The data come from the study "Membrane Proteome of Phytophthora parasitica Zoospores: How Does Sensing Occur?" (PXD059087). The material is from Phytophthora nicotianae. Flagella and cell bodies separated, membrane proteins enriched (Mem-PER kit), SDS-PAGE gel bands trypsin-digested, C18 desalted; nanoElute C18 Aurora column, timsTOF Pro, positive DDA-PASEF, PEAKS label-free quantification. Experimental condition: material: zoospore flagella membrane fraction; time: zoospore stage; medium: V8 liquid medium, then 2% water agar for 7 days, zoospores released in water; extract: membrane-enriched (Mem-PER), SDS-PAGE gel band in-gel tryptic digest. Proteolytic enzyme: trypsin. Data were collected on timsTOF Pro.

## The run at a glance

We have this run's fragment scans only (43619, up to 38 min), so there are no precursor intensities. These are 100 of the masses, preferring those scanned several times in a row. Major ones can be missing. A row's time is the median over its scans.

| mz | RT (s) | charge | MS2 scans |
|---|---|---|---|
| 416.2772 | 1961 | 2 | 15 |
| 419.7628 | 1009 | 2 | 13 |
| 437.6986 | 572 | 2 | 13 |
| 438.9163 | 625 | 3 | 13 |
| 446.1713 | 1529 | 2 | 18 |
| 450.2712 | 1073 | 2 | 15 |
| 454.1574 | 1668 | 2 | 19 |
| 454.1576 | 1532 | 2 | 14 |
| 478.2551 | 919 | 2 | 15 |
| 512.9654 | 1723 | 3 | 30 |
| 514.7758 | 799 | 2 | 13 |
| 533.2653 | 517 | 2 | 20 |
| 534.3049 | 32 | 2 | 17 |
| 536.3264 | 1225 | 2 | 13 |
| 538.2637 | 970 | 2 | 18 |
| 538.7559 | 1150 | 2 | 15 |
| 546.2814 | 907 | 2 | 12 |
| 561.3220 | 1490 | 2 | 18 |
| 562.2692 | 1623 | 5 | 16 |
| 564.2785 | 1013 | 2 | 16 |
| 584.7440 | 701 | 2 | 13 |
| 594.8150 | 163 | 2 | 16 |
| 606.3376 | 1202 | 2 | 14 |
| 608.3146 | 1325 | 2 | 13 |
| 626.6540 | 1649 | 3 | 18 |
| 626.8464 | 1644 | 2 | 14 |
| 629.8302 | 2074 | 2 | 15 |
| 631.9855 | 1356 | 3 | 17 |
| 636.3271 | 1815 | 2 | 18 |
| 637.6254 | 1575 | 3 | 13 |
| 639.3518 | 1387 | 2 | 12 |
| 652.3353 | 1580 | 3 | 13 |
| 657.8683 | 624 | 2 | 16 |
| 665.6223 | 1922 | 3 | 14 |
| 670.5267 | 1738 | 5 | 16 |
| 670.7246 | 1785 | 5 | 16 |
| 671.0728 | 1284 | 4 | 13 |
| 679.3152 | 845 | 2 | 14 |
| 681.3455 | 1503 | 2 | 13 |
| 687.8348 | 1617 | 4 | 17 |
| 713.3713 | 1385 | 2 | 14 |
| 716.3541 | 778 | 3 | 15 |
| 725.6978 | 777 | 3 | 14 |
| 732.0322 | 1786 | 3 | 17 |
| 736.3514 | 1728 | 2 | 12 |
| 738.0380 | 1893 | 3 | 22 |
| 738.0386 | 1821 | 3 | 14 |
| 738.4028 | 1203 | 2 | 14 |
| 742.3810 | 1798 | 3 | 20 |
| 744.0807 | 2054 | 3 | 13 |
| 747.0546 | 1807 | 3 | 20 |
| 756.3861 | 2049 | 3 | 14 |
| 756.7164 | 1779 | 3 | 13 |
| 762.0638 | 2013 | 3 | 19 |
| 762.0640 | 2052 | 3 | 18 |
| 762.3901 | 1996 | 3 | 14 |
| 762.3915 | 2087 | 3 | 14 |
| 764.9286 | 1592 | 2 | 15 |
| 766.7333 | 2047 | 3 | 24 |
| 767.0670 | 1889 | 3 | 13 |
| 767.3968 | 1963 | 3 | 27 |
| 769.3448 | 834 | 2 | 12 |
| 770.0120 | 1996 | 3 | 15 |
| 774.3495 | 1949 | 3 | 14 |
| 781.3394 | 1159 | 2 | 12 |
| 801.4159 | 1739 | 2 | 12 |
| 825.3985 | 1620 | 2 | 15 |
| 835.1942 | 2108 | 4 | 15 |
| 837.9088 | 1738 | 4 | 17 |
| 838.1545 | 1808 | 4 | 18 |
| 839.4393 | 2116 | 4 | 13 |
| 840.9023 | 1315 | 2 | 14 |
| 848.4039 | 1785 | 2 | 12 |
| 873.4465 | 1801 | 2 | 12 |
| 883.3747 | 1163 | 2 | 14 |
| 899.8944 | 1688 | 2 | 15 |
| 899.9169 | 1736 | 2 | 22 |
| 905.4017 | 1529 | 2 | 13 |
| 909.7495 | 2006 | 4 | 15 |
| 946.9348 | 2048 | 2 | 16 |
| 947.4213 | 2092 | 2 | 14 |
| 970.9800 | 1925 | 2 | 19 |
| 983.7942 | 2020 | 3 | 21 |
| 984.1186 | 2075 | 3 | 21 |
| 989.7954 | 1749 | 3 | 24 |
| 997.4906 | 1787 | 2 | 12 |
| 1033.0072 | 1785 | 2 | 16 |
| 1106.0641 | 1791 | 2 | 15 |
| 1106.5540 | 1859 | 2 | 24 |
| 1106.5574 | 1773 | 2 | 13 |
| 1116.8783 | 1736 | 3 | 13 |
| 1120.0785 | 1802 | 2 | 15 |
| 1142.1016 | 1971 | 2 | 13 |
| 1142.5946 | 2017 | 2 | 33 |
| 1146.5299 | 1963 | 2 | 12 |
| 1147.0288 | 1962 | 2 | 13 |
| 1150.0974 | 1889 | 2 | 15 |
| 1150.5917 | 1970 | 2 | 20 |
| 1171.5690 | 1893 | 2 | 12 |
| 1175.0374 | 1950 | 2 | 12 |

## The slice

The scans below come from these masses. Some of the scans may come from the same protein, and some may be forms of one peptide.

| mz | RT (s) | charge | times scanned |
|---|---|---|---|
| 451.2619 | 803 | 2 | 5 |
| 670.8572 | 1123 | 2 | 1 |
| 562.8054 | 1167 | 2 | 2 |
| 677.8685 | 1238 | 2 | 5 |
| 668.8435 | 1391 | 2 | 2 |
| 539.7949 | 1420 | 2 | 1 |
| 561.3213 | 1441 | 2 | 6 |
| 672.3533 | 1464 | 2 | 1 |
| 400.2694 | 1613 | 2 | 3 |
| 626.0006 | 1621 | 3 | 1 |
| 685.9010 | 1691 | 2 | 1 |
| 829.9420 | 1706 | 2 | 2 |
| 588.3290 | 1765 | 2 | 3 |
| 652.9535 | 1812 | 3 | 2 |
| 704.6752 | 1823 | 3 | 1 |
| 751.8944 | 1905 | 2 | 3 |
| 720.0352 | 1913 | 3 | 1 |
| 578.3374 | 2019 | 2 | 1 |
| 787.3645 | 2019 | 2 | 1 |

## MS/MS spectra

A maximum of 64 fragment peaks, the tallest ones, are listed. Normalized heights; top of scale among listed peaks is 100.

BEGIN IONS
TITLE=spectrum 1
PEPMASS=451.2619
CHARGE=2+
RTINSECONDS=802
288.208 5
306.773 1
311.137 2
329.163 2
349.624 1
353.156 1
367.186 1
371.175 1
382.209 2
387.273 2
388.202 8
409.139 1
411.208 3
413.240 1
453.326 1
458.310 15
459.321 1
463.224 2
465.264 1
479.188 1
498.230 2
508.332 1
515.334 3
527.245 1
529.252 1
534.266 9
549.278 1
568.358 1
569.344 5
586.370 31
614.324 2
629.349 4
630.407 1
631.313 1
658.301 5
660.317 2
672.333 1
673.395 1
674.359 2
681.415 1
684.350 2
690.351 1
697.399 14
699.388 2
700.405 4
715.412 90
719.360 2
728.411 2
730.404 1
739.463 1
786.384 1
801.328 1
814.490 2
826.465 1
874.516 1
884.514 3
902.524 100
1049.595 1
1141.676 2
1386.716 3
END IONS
Fragment ions: 288.208 (y2 +LR), 387.273 (y3 +V), 458.310 (y4 +A), 586.370 (y5 +Q), 715.412 (y6 +E), 814.490 (y7 +V), 614.324 (b6), 569.344 (y5-NH3), 697.399 (y6-H2O)
Match: SVEQAVLR - confident, 98%
Source protein: Phosphatase 2C and cyclic nucleotide-binding/kinase domain-containing protein (AM587_10002790, W2JJL2)

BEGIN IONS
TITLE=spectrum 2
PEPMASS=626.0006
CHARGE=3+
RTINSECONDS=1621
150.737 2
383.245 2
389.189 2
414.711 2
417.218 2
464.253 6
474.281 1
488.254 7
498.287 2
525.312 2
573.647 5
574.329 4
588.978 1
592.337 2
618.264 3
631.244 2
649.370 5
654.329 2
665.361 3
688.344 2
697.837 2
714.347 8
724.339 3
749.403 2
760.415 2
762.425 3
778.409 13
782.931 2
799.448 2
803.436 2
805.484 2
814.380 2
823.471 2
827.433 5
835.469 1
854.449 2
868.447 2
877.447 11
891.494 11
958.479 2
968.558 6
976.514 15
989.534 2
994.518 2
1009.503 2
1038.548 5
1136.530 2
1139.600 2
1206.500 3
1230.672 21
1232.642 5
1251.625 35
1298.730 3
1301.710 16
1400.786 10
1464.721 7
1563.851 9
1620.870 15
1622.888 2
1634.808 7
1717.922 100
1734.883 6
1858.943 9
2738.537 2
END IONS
Fragment ions: 464.253 (y4), 649.370 (y6 +GK), 778.409 (y7 +E), 891.494 (y8 +L), 1230.672 (y11 +PEI), 1301.710 (y12 +A), 1400.786 (y13 +V), 1563.851 (y14 +Y), 1620.870 (y15 +G), 1717.922 (y16 +P), 417.218 (internal-PGYV), 488.254 (internal-PGYVA)
Match: GTPGYVAPEILEGKPYGK - confident, 99%
Source protein: CAMK/CAMK1 protein kinase (L914_04823, W2NUF9)

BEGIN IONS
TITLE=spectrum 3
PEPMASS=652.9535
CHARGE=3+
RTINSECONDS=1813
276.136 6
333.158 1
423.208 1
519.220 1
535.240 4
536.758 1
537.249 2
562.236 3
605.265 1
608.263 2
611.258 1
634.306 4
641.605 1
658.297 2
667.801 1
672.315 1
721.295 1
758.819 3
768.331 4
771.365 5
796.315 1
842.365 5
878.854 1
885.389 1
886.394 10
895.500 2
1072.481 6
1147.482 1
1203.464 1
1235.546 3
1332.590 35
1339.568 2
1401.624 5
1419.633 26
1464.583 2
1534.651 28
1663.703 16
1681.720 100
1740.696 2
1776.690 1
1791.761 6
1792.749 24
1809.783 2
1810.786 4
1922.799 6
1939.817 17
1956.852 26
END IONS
Fragment ions: 535.240 (y5), 634.306 (y6 +V), 771.365 (y7 +H), 886.394 (y8 +D), 1072.481 (y9 +W), 1235.546 (y10 +Y), 1332.590 (y11 +P), 1419.633 (y12 +S), 1534.651 (y13 +D), 1681.720 (y14 +F), 1809.783 (y15 +Q), 276.136 (b2 +FQ), 423.208 (b3 +F), 885.389 (b7), 658.297 (y11-NH3++), 1401.624 (y12-H2O), 758.819 (y13-H2O++), 1663.703 (y14-H2O), 1791.761 (y15-H2O), 1792.749 (b15-H2O), 1956.852 (p), 562.236 (internal-PYWD), 1810.786 (y15 isotope)
Match: FQFDSPYWDHVSDDAK - confident, 99%
Source protein: CAMK/CAMK1 protein kinase (L914_04823, W2NUF9)

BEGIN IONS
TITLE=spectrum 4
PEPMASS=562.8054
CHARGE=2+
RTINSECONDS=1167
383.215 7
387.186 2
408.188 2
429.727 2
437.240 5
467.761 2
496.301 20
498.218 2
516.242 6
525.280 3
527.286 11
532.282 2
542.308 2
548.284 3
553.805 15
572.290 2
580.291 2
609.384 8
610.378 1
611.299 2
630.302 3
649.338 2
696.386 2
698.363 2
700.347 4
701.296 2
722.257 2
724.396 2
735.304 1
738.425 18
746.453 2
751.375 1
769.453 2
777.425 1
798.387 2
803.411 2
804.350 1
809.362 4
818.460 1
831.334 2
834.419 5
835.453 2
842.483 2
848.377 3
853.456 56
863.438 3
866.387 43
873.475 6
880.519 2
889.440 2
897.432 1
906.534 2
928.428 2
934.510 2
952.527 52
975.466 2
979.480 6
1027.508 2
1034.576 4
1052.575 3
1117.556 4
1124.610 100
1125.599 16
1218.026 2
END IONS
Fragment ions: 383.215 (y3 +AHR), 496.301 (y4 +L), 609.384 (y5 +L), 738.425 (y6 +Q(+0.98)), 853.456 (y7 +D), 952.527 (y8 +V), 527.286 (y9++ +T), 387.186 (b4), 835.453 (y7-H2O), 934.510 (y8-H2O), 467.761 (y8-H2O++), 498.218 (b5-H2O), 611.299 (b6-H2O), 724.396 (b7-H2O), 553.805 (p-H2O++), 1124.610 (p)
Match: ATVDQ(+0.98)LLAHR - confident, 99%
Source protein: CAMK/CAMK1 protein kinase (L914_04823, W2NUF9)

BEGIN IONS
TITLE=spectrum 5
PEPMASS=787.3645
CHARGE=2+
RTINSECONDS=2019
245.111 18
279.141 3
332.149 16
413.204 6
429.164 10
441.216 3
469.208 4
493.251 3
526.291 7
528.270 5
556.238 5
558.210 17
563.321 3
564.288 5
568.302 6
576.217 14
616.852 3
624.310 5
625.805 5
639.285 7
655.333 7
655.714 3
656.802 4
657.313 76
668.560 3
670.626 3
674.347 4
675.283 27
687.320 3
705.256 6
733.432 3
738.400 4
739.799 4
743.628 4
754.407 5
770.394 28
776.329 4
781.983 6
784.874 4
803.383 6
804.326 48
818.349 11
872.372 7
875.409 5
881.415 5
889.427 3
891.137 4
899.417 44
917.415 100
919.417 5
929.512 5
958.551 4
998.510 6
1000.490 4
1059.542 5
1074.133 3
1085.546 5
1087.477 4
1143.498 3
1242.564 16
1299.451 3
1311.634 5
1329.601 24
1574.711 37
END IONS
Fragment ions: 245.111 (y2 +PE), 332.149 (y3 +S), 657.313 (y6 +PEV), 770.394 (y7 +L), 998.510 (y9 +VE), 576.217 (b5), 675.283 (b6 +V), 804.326 (b7 +E), 917.415 (b8 +L), 1143.498 (b10 +PE), 1242.564 (b11 +V), 1329.601 (b12 +S), 413.204 (y4-H2O), 881.415 (y8-H2O), 1311.634 (y12-H2O), 429.164 (b4-H2O), 558.210 (b5-H2O), 899.417 (b8-H2O), 776.329 (a7)
Match: DETTEVELPEVSPE - confident, 99%
Source protein: CAMK/CAMK1 protein kinase (L914_04823, W2NUF9)

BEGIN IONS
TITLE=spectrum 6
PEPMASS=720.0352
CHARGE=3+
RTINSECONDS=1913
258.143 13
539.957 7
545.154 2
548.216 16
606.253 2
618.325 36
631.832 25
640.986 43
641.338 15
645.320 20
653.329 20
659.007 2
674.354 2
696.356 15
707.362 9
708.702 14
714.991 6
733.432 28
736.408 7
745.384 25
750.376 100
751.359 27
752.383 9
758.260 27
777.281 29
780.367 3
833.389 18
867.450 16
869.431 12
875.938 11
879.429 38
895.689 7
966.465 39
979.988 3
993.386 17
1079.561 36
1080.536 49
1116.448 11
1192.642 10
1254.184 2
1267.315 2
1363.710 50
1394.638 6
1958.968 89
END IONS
Fragment ions: 653.329 (y5), 750.376 (y6 +P), 879.429 (y7 +E), 966.465 (y8 +S), 618.325 (y11++ +GVL), 258.143 (b3 +SLG), 751.359 (b8), 1079.561 (b12), 1192.642 (b13 +L), 645.320 (y12-NH3++)
Match: SLGDAVAHTAGVLSEPEFTTR - fairly confident, 90%
Source protein: Phosphatase 2C and cyclic nucleotide-binding/kinase domain-containing protein (AM587_10002790, W2JJL2)

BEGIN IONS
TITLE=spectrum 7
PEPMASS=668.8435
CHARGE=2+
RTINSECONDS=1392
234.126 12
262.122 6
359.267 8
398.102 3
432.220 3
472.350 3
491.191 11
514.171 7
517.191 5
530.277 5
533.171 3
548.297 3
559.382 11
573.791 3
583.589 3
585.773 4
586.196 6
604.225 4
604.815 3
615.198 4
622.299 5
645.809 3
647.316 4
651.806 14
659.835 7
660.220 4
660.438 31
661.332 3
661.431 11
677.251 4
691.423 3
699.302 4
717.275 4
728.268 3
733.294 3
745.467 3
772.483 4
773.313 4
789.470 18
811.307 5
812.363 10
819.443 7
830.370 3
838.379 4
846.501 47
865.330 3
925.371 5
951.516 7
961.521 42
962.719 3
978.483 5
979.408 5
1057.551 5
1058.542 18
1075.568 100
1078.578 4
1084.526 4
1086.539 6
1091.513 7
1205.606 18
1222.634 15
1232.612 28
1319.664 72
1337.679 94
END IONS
Fragment ions: 359.267 (y3 +IVK), 472.350 (y4 +I), 559.382 (y5 +S), 660.438 (y6 +T), 789.470 (y7 +E), 846.501 (y8 +G), 961.521 (y9 +D), 1075.568 (y10 +N), 1222.634 (y11 +F), 262.122 (b2 +NF), 491.191 (b4 +ND), 677.251 (b6 +GE), 865.330 (b8 +TS), 1091.513 (b10 +II), 1057.551 (y10-H2O), 1058.542 (y10-NH3), 1205.606 (y11-NH3), 660.220 (b6-NH3), 234.126 (a2), 659.835 (p-H2O++)
Match: NFNDGETSIIVK - confident, 99%
Source protein: ribose-phosphate diphosphokinase (L914_04451, W2LPU5)

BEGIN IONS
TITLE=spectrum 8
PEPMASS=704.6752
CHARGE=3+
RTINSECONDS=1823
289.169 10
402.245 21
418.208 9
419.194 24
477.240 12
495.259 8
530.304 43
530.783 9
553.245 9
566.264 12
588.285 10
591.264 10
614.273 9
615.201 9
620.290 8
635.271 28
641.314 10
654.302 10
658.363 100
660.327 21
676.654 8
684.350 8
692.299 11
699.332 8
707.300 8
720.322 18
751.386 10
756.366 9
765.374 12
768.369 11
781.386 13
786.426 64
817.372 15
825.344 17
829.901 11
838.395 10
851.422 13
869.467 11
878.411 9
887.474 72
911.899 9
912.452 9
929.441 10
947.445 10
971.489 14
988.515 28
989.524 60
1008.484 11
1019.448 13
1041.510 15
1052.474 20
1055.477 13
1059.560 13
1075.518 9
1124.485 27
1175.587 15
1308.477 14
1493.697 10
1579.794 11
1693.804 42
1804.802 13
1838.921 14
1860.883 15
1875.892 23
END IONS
Fragment ions: no ion series assigned
Match: not identified

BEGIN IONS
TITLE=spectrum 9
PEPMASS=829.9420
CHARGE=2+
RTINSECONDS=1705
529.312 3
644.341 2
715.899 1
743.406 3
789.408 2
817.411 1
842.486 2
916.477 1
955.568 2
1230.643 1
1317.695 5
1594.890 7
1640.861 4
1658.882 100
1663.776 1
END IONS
Fragment ions: 529.312 (y4), 644.341 (y5 +D), 743.406 (y6 +V), 842.486 (y7 +V), 955.568 (y8 +L), 1230.643 (y10 +QM(+15.99)), 1317.695 (y11 +S), 715.899 (y12++ +I), 817.411 (b7), 916.477 (b8 +V), 1658.882 (p)
Match: DLISQM(+15.99)LVVDPEKR - confident, 99%
Source protein: CAMK/CAMK1 protein kinase (L914_04823, W2NUF9)

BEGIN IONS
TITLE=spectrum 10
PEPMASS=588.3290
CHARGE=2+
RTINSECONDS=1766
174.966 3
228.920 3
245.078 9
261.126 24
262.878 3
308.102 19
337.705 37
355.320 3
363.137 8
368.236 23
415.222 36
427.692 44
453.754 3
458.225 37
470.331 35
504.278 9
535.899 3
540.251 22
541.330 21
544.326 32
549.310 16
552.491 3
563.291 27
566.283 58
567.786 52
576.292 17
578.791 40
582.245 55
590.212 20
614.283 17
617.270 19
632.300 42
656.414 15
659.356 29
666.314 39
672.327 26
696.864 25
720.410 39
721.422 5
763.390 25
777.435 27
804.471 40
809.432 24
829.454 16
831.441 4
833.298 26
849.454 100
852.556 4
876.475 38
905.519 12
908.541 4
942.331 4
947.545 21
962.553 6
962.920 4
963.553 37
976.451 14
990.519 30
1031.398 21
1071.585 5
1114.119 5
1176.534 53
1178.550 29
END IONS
Fragment ions: no ion series assigned
Match: not identified

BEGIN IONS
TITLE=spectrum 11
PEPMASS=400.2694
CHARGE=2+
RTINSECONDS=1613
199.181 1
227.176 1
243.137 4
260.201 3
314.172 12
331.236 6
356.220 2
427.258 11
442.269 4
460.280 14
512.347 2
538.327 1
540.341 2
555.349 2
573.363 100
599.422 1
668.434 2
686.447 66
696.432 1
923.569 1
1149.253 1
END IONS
Fragment ions: 260.201 (y2 +IK), 331.236 (y3 +A), 460.280 (y4 +E), 573.363 (y5 +L), 686.447 (y6 +L), 227.176 (b2 +LL), 540.341 (b5 +LEA), 442.269 (y4-H2O), 555.349 (y5-H2O), 668.434 (y6-H2O), 199.181 (a2), 512.347 (a5), 243.137 (internal-LE), 314.172 (internal-LEA), 356.220 (internal-LLE), 427.258 (internal-LLEA)
Match: LLLEAIK - confident, 98%
Source protein: CAMK/CAMK1 protein kinase (L914_04823, W2NUF9)

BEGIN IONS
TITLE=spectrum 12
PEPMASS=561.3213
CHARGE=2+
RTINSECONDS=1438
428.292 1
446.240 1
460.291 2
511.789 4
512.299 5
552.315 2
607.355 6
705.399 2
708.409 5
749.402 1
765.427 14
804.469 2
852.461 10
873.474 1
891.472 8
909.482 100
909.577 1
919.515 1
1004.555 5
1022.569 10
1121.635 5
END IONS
Fragment ions: 460.291 (y4), 607.355 (y5 +F), 708.409 (y6 +T), 765.427 (y7 +G), 852.461 (y8 +S), 909.482 (y9 +G), 1022.569 (y10 +I), 511.789 (y10++), 891.472 (y9-H2O), 446.240 (y9-H2O++), 1004.555 (y10-H2O), 552.315 (p-H2O++), 1121.635 (p)
Match: VIGSGTFSVVR - confident, 99%
Source protein: CAMK/CAMK1 protein kinase (L914_04823, W2NUF9)

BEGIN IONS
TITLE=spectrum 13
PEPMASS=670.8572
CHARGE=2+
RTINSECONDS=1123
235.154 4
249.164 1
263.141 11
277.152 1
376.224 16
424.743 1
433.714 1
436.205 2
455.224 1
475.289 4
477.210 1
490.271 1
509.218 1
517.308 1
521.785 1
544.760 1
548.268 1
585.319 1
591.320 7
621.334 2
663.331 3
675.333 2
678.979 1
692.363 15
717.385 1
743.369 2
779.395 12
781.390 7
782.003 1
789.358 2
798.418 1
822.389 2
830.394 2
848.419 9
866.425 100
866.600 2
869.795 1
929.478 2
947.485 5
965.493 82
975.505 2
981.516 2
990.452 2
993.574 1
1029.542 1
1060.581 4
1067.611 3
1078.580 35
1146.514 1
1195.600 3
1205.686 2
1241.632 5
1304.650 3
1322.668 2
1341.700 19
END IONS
Fragment ions: 490.271 (y4), 591.320 (y5 +T), 692.363 (y6 +T), 779.395 (y7 +S), 866.425 (y8 +S), 433.714 (y8++), 965.493 (y9 +V), 1078.580 (y10 +I), 1241.632 (y11 +Y), 621.334 (y11++), 263.141 (b2 +VY), 376.224 (b3 +I), 475.289 (b4 +V), 675.333 (y6-NH3), 848.419 (y8-H2O), 947.485 (y9-H2O), 1060.581 (y10-H2O)
Match: VYIVSSTTTVDR - confident, 99%
Source protein: ribose-phosphate diphosphokinase (L914_04451, W2LPU5)

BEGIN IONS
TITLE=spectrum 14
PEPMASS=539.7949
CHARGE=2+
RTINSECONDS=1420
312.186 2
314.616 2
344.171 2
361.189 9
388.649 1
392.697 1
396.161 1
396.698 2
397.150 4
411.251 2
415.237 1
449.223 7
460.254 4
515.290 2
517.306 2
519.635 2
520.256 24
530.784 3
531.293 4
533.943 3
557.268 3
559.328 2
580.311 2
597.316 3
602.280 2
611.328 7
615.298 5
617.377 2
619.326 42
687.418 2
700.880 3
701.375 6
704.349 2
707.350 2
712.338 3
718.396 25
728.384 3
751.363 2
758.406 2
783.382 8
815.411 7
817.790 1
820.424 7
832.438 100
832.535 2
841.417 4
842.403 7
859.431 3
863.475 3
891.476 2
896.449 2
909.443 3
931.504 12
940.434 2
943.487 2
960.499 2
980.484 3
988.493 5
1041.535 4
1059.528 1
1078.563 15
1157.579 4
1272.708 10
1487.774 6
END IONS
Fragment ions: 449.223 (y5), 520.256 (y6 +A), 619.326 (y7 +V), 718.396 (y8 +V), 832.438 (y9 +N), 931.504 (y10 +V), 361.189 (b3 +FVN), 460.254 (b4 +V), 559.328 (b5 +V), 701.375 (y8-NH3), 815.411 (y9-NH3), 530.784 (p-H2O++)
Match: FVNVVAGMGGK - confident, 99%
Source protein: 40S ribosomal protein S30 (AM587_10007951, A0A0W8C7I3)

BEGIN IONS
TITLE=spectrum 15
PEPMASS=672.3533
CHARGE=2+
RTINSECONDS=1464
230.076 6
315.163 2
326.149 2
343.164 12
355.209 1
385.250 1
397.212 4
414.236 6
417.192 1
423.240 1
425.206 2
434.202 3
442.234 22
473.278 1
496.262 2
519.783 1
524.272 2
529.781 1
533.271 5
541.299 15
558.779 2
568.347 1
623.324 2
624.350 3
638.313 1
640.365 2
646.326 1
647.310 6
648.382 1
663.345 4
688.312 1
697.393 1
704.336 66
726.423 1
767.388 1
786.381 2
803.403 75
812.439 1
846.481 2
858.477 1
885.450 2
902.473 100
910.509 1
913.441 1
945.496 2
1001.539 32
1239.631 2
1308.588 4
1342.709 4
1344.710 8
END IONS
Fragment ions: 434.202 (y4), 533.271 (y5 +V), 647.310 (y6 +N), 704.336 (y7 +G), 803.403 (y8 +V), 902.473 (y9 +V), 1001.539 (y10 +V), 230.076 (b2 +DN), 343.164 (b3 +L), 442.234 (b4 +V), 541.299 (b5 +V), 640.365 (b6 +V), 697.393 (b7 +G), 910.509 (b9 +NV), 786.381 (y8-NH3), 885.450 (y9-NH3), 425.206 (b4-NH3), 524.272 (b5-NH3), 315.163 (a3), 414.236 (a4), 663.345 (p-H2O++)
Match: DNLVVVGNVGDSR - confident, 99%
Source protein: Phosphatase 2C and cyclic nucleotide-binding/kinase domain-containing protein (AM587_10002790, W2JJL2)

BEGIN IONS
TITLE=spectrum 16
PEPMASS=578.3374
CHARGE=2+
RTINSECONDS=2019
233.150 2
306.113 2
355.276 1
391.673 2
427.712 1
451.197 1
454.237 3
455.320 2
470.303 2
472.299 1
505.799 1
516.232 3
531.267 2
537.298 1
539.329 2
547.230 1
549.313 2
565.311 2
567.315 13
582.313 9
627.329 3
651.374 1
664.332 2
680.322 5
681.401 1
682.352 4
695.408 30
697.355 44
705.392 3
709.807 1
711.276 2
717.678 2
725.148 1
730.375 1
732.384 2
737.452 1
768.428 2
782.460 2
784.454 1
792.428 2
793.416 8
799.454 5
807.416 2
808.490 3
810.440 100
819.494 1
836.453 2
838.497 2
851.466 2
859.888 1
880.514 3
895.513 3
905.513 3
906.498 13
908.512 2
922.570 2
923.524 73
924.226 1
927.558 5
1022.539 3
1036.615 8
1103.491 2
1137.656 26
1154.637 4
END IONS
Fragment ions: 233.150 (y2 +LT), 799.454 (y7), 927.558 (y8 +K), 697.355 (b6), 810.440 (b7 +L), 923.524 (b8 +L), 1036.615 (b9 +L), 680.322 (b6-NH3), 792.428 (b7-H2O), 793.416 (b7-NH3), 905.513 (b8-H2O), 906.498 (b8-NH3), 567.315 (internal-PENLL)
Match: DLKPENLLLT - tentative, 60%; else DLKPENILLT - doubtful, 10%; else DLKPENLLIT - doubtful, 10%; else DIKPENILIT - doubtful, 10%
Leucine and isoleucine cannot be told apart here.
Source protein: CAMK/CAMK1 protein kinase (L914_04823, W2NUF9)

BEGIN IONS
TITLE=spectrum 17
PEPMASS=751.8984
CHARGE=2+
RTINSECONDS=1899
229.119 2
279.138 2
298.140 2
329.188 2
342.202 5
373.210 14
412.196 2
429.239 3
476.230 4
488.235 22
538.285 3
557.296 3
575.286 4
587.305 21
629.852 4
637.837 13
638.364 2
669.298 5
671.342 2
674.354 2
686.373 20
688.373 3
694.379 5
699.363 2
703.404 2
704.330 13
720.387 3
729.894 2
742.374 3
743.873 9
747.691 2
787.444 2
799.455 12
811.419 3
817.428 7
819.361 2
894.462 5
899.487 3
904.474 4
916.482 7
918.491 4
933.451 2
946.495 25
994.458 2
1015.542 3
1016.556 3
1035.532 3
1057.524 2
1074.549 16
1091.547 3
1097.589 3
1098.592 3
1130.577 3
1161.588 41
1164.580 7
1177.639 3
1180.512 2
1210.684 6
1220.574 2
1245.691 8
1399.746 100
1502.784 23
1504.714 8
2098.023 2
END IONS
Against scan 9, the neutral mass is about 156.09 Da lighter. The peaks in common include that scan's b8. Shifted by that mass: scan 9's y6 to 587.305 (y5 here), y10 to 1074.549 (y9 here), y11 to 1161.588 (y10 here).
Fragment ions: 373.210 (y3 +PEK), 488.235 (y4 +D), 587.305 (y5 +V), 686.373 (y6 +V), 799.455 (y7 +L), 946.495 (y8 +M(+15.99)), 1074.549 (y9 +Q), 1161.588 (y10 +S), 637.837 (y11++ +I), 694.379 (y12++ +L), 229.119 (b2 +DL), 342.202 (b3 +I), 429.239 (b4 +S), 557.296 (b5 +Q), 704.330 (b6 +M(+15.99)), 916.482 (b8 +LV), 1015.542 (b9 +V), 1130.577 (b10 +D), 1057.524 (y9-NH3), 1097.589 (y10-CH4SO), 1502.784 (p), 1098.592 (y10-CH4SO isotope)
Match: DLISQM(+15.99)LVVDPEK - confident, 99%
Source protein: CAMK/CAMK1 protein kinase (L914_04823, W2NUF9)

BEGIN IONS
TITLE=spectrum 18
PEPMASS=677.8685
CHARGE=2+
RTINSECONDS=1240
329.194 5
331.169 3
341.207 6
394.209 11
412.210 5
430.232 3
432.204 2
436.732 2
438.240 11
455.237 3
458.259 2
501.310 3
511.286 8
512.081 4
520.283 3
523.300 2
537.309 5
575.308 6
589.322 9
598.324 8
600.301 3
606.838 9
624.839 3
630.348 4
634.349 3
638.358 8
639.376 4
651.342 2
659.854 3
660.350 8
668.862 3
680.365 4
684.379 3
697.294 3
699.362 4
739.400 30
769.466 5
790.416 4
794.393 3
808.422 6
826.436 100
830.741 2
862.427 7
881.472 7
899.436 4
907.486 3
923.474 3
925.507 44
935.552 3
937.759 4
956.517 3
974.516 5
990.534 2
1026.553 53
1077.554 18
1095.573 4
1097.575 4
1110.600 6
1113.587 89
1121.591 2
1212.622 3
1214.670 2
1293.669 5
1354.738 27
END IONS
Fragment ions: 438.240 (y4), 537.309 (y5 +V), 638.358 (y6 +T), 739.400 (y7 +T), 826.436 (y8 +S), 925.507 (y9 +V), 1026.553 (y10 +T), 1113.587 (y11 +S), 606.838 (y12++ +V), 430.232 (b5), 974.516 (b11), 1121.591 (b12 +F), 520.283 (y5-NH3), 808.422 (y8-H2O), 907.486 (y9-H2O), 1095.573 (y11-H2O), 511.286 (b6-H2O), 598.324 (b7-H2O), 699.362 (b8-H2O), 956.517 (b11-H2O), 668.862 (p-H2O++), 1354.738 (p)
Match: AAVSTVSTTVGFSK - confident, 99%
Source protein: CAMK/CAMK1 protein kinase (L914_04823, W2NUF9)

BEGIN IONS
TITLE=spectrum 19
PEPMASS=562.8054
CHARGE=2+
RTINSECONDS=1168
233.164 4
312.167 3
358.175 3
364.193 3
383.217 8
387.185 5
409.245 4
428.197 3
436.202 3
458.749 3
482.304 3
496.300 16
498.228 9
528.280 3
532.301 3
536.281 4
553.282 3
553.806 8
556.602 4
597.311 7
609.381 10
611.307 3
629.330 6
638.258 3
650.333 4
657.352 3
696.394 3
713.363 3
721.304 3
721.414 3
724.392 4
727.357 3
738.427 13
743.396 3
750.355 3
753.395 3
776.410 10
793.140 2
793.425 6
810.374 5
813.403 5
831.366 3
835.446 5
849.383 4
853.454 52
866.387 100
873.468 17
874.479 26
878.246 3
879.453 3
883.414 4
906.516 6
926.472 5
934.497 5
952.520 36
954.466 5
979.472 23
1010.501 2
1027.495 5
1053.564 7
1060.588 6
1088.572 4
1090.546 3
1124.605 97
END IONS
The same precursor as scan 4 and at about the same time. Recurring here: that scan's b4, y3, y4, y5, y6, y7 and y8.
Fragment ions: 383.217 (y3 +AHR), 496.300 (y4 +L), 609.381 (y5 +L), 738.427 (y6 +Q(+0.98)), 853.454 (y7 +D), 952.520 (y8 +V), 1053.564 (y9 +T), 387.185 (b4), 835.446 (y7-H2O), 934.497 (y8-H2O), 498.228 (b5-H2O), 611.307 (b6-H2O), 724.392 (b7-H2O), 553.806 (p-H2O++), 1124.605 (p)
Match: ATVDQ(+0.98)LLAHR - confident, 99%
Source protein: CAMK/CAMK1 protein kinase (L914_04823, W2NUF9)

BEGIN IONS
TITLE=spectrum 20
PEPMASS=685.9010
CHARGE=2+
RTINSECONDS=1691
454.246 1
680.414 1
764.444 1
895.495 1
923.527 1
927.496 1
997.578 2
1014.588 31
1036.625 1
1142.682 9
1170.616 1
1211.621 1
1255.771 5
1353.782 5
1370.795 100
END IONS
Fragment ions: 1014.588 (y9), 1142.682 (y10 +K), 1255.771 (y11 +L), 923.527 (b8), 1370.795 (p)
Match: DLKPENLLLTSK - fairly confident, 90%
Source protein: CAMK/CAMK1 protein kinase (L914_04823, W2NUF9)

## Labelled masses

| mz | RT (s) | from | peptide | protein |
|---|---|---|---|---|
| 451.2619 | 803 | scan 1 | SVEQAVLR | Phosphatase 2C and cyclic nucleotide-binding/kinase domain-containing protein (W2JJL2) |
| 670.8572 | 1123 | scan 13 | VYIVSSTTTVDR | ribose-phosphate diphosphokinase (W2LPU5) |
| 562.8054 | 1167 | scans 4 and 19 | ATVDQ(+0.98)LLAHR | CAMK/CAMK1 protein kinase (W2NUF9) |
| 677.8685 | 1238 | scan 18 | AAVSTVSTTVGFSK | CAMK/CAMK1 protein kinase (W2NUF9) |
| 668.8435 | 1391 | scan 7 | NFNDGETSIIVK | ribose-phosphate diphosphokinase (W2LPU5) |
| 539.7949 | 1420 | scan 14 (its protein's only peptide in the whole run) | FVNVVAGMGGK | 40S ribosomal protein S30 (A0A0W8C7I3) (rests on one peptide) |
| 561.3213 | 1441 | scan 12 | VIGSGTFSVVR | CAMK/CAMK1 protein kinase (W2NUF9) |
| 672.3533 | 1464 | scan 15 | DNLVVVGNVGDSR | Phosphatase 2C and cyclic nucleotide-binding/kinase domain-containing protein (W2JJL2) |
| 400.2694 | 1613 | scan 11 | LLLEAIK | CAMK/CAMK1 protein kinase (W2NUF9) |
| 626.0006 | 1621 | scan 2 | GTPGYVAPEILEGKPYGK | CAMK/CAMK1 protein kinase (W2NUF9) |
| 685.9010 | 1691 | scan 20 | DLKPENLLLTSK | CAMK/CAMK1 protein kinase (W2NUF9) |
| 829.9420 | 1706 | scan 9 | DLISQM(+15.99)LVVDPEKR | CAMK/CAMK1 protein kinase (W2NUF9) |
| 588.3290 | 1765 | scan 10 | unassigned | - |
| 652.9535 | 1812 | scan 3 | FQFDSPYWDHVSDDAK | CAMK/CAMK1 protein kinase (W2NUF9) |
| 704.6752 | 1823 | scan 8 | unassigned | - |
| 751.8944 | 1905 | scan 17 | DLISQM(+15.99)LVVDPEK | CAMK/CAMK1 protein kinase (W2NUF9) |
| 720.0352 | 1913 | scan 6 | SLGDAVAHTAGVLSEPEFTTR | Phosphatase 2C and cyclic nucleotide-binding/kinase domain-containing protein (W2JJL2) |
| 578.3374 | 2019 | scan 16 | DLKPENLLLT (I or L uncertain) | CAMK/CAMK1 protein kinase (W2NUF9) |
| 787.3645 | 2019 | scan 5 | DETTEVELPEVSPE | CAMK/CAMK1 protein kinase (W2NUF9) |

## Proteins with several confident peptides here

- Scans 1, 6 and 15: 3 peptides of Phosphatase 2C and cyclic nucleotide-binding/kinase domain-containing protein (AM587_10002790, W2JJL2). These scans cover residues 182-189, 209-221 and 295-315 of its 395 residues.
- Scans 2, 3, 4, 5, 9, 11, 12, 16, 17, 18, 19 and 20: 11 peptides of CAMK/CAMK1 protein kinase (L914_04823, W2NUF9). These scans cover residues 52-62, 152-158, 169-180, 209-226, 264-303, 333-346 and 360-373 of its 385 residues.
- Scans 7 and 13: 2 peptides of ribose-phosphate diphosphokinase (L914_04451, W2LPU5). These scans cover residues 111-122 and 130-141 of its 396 residues.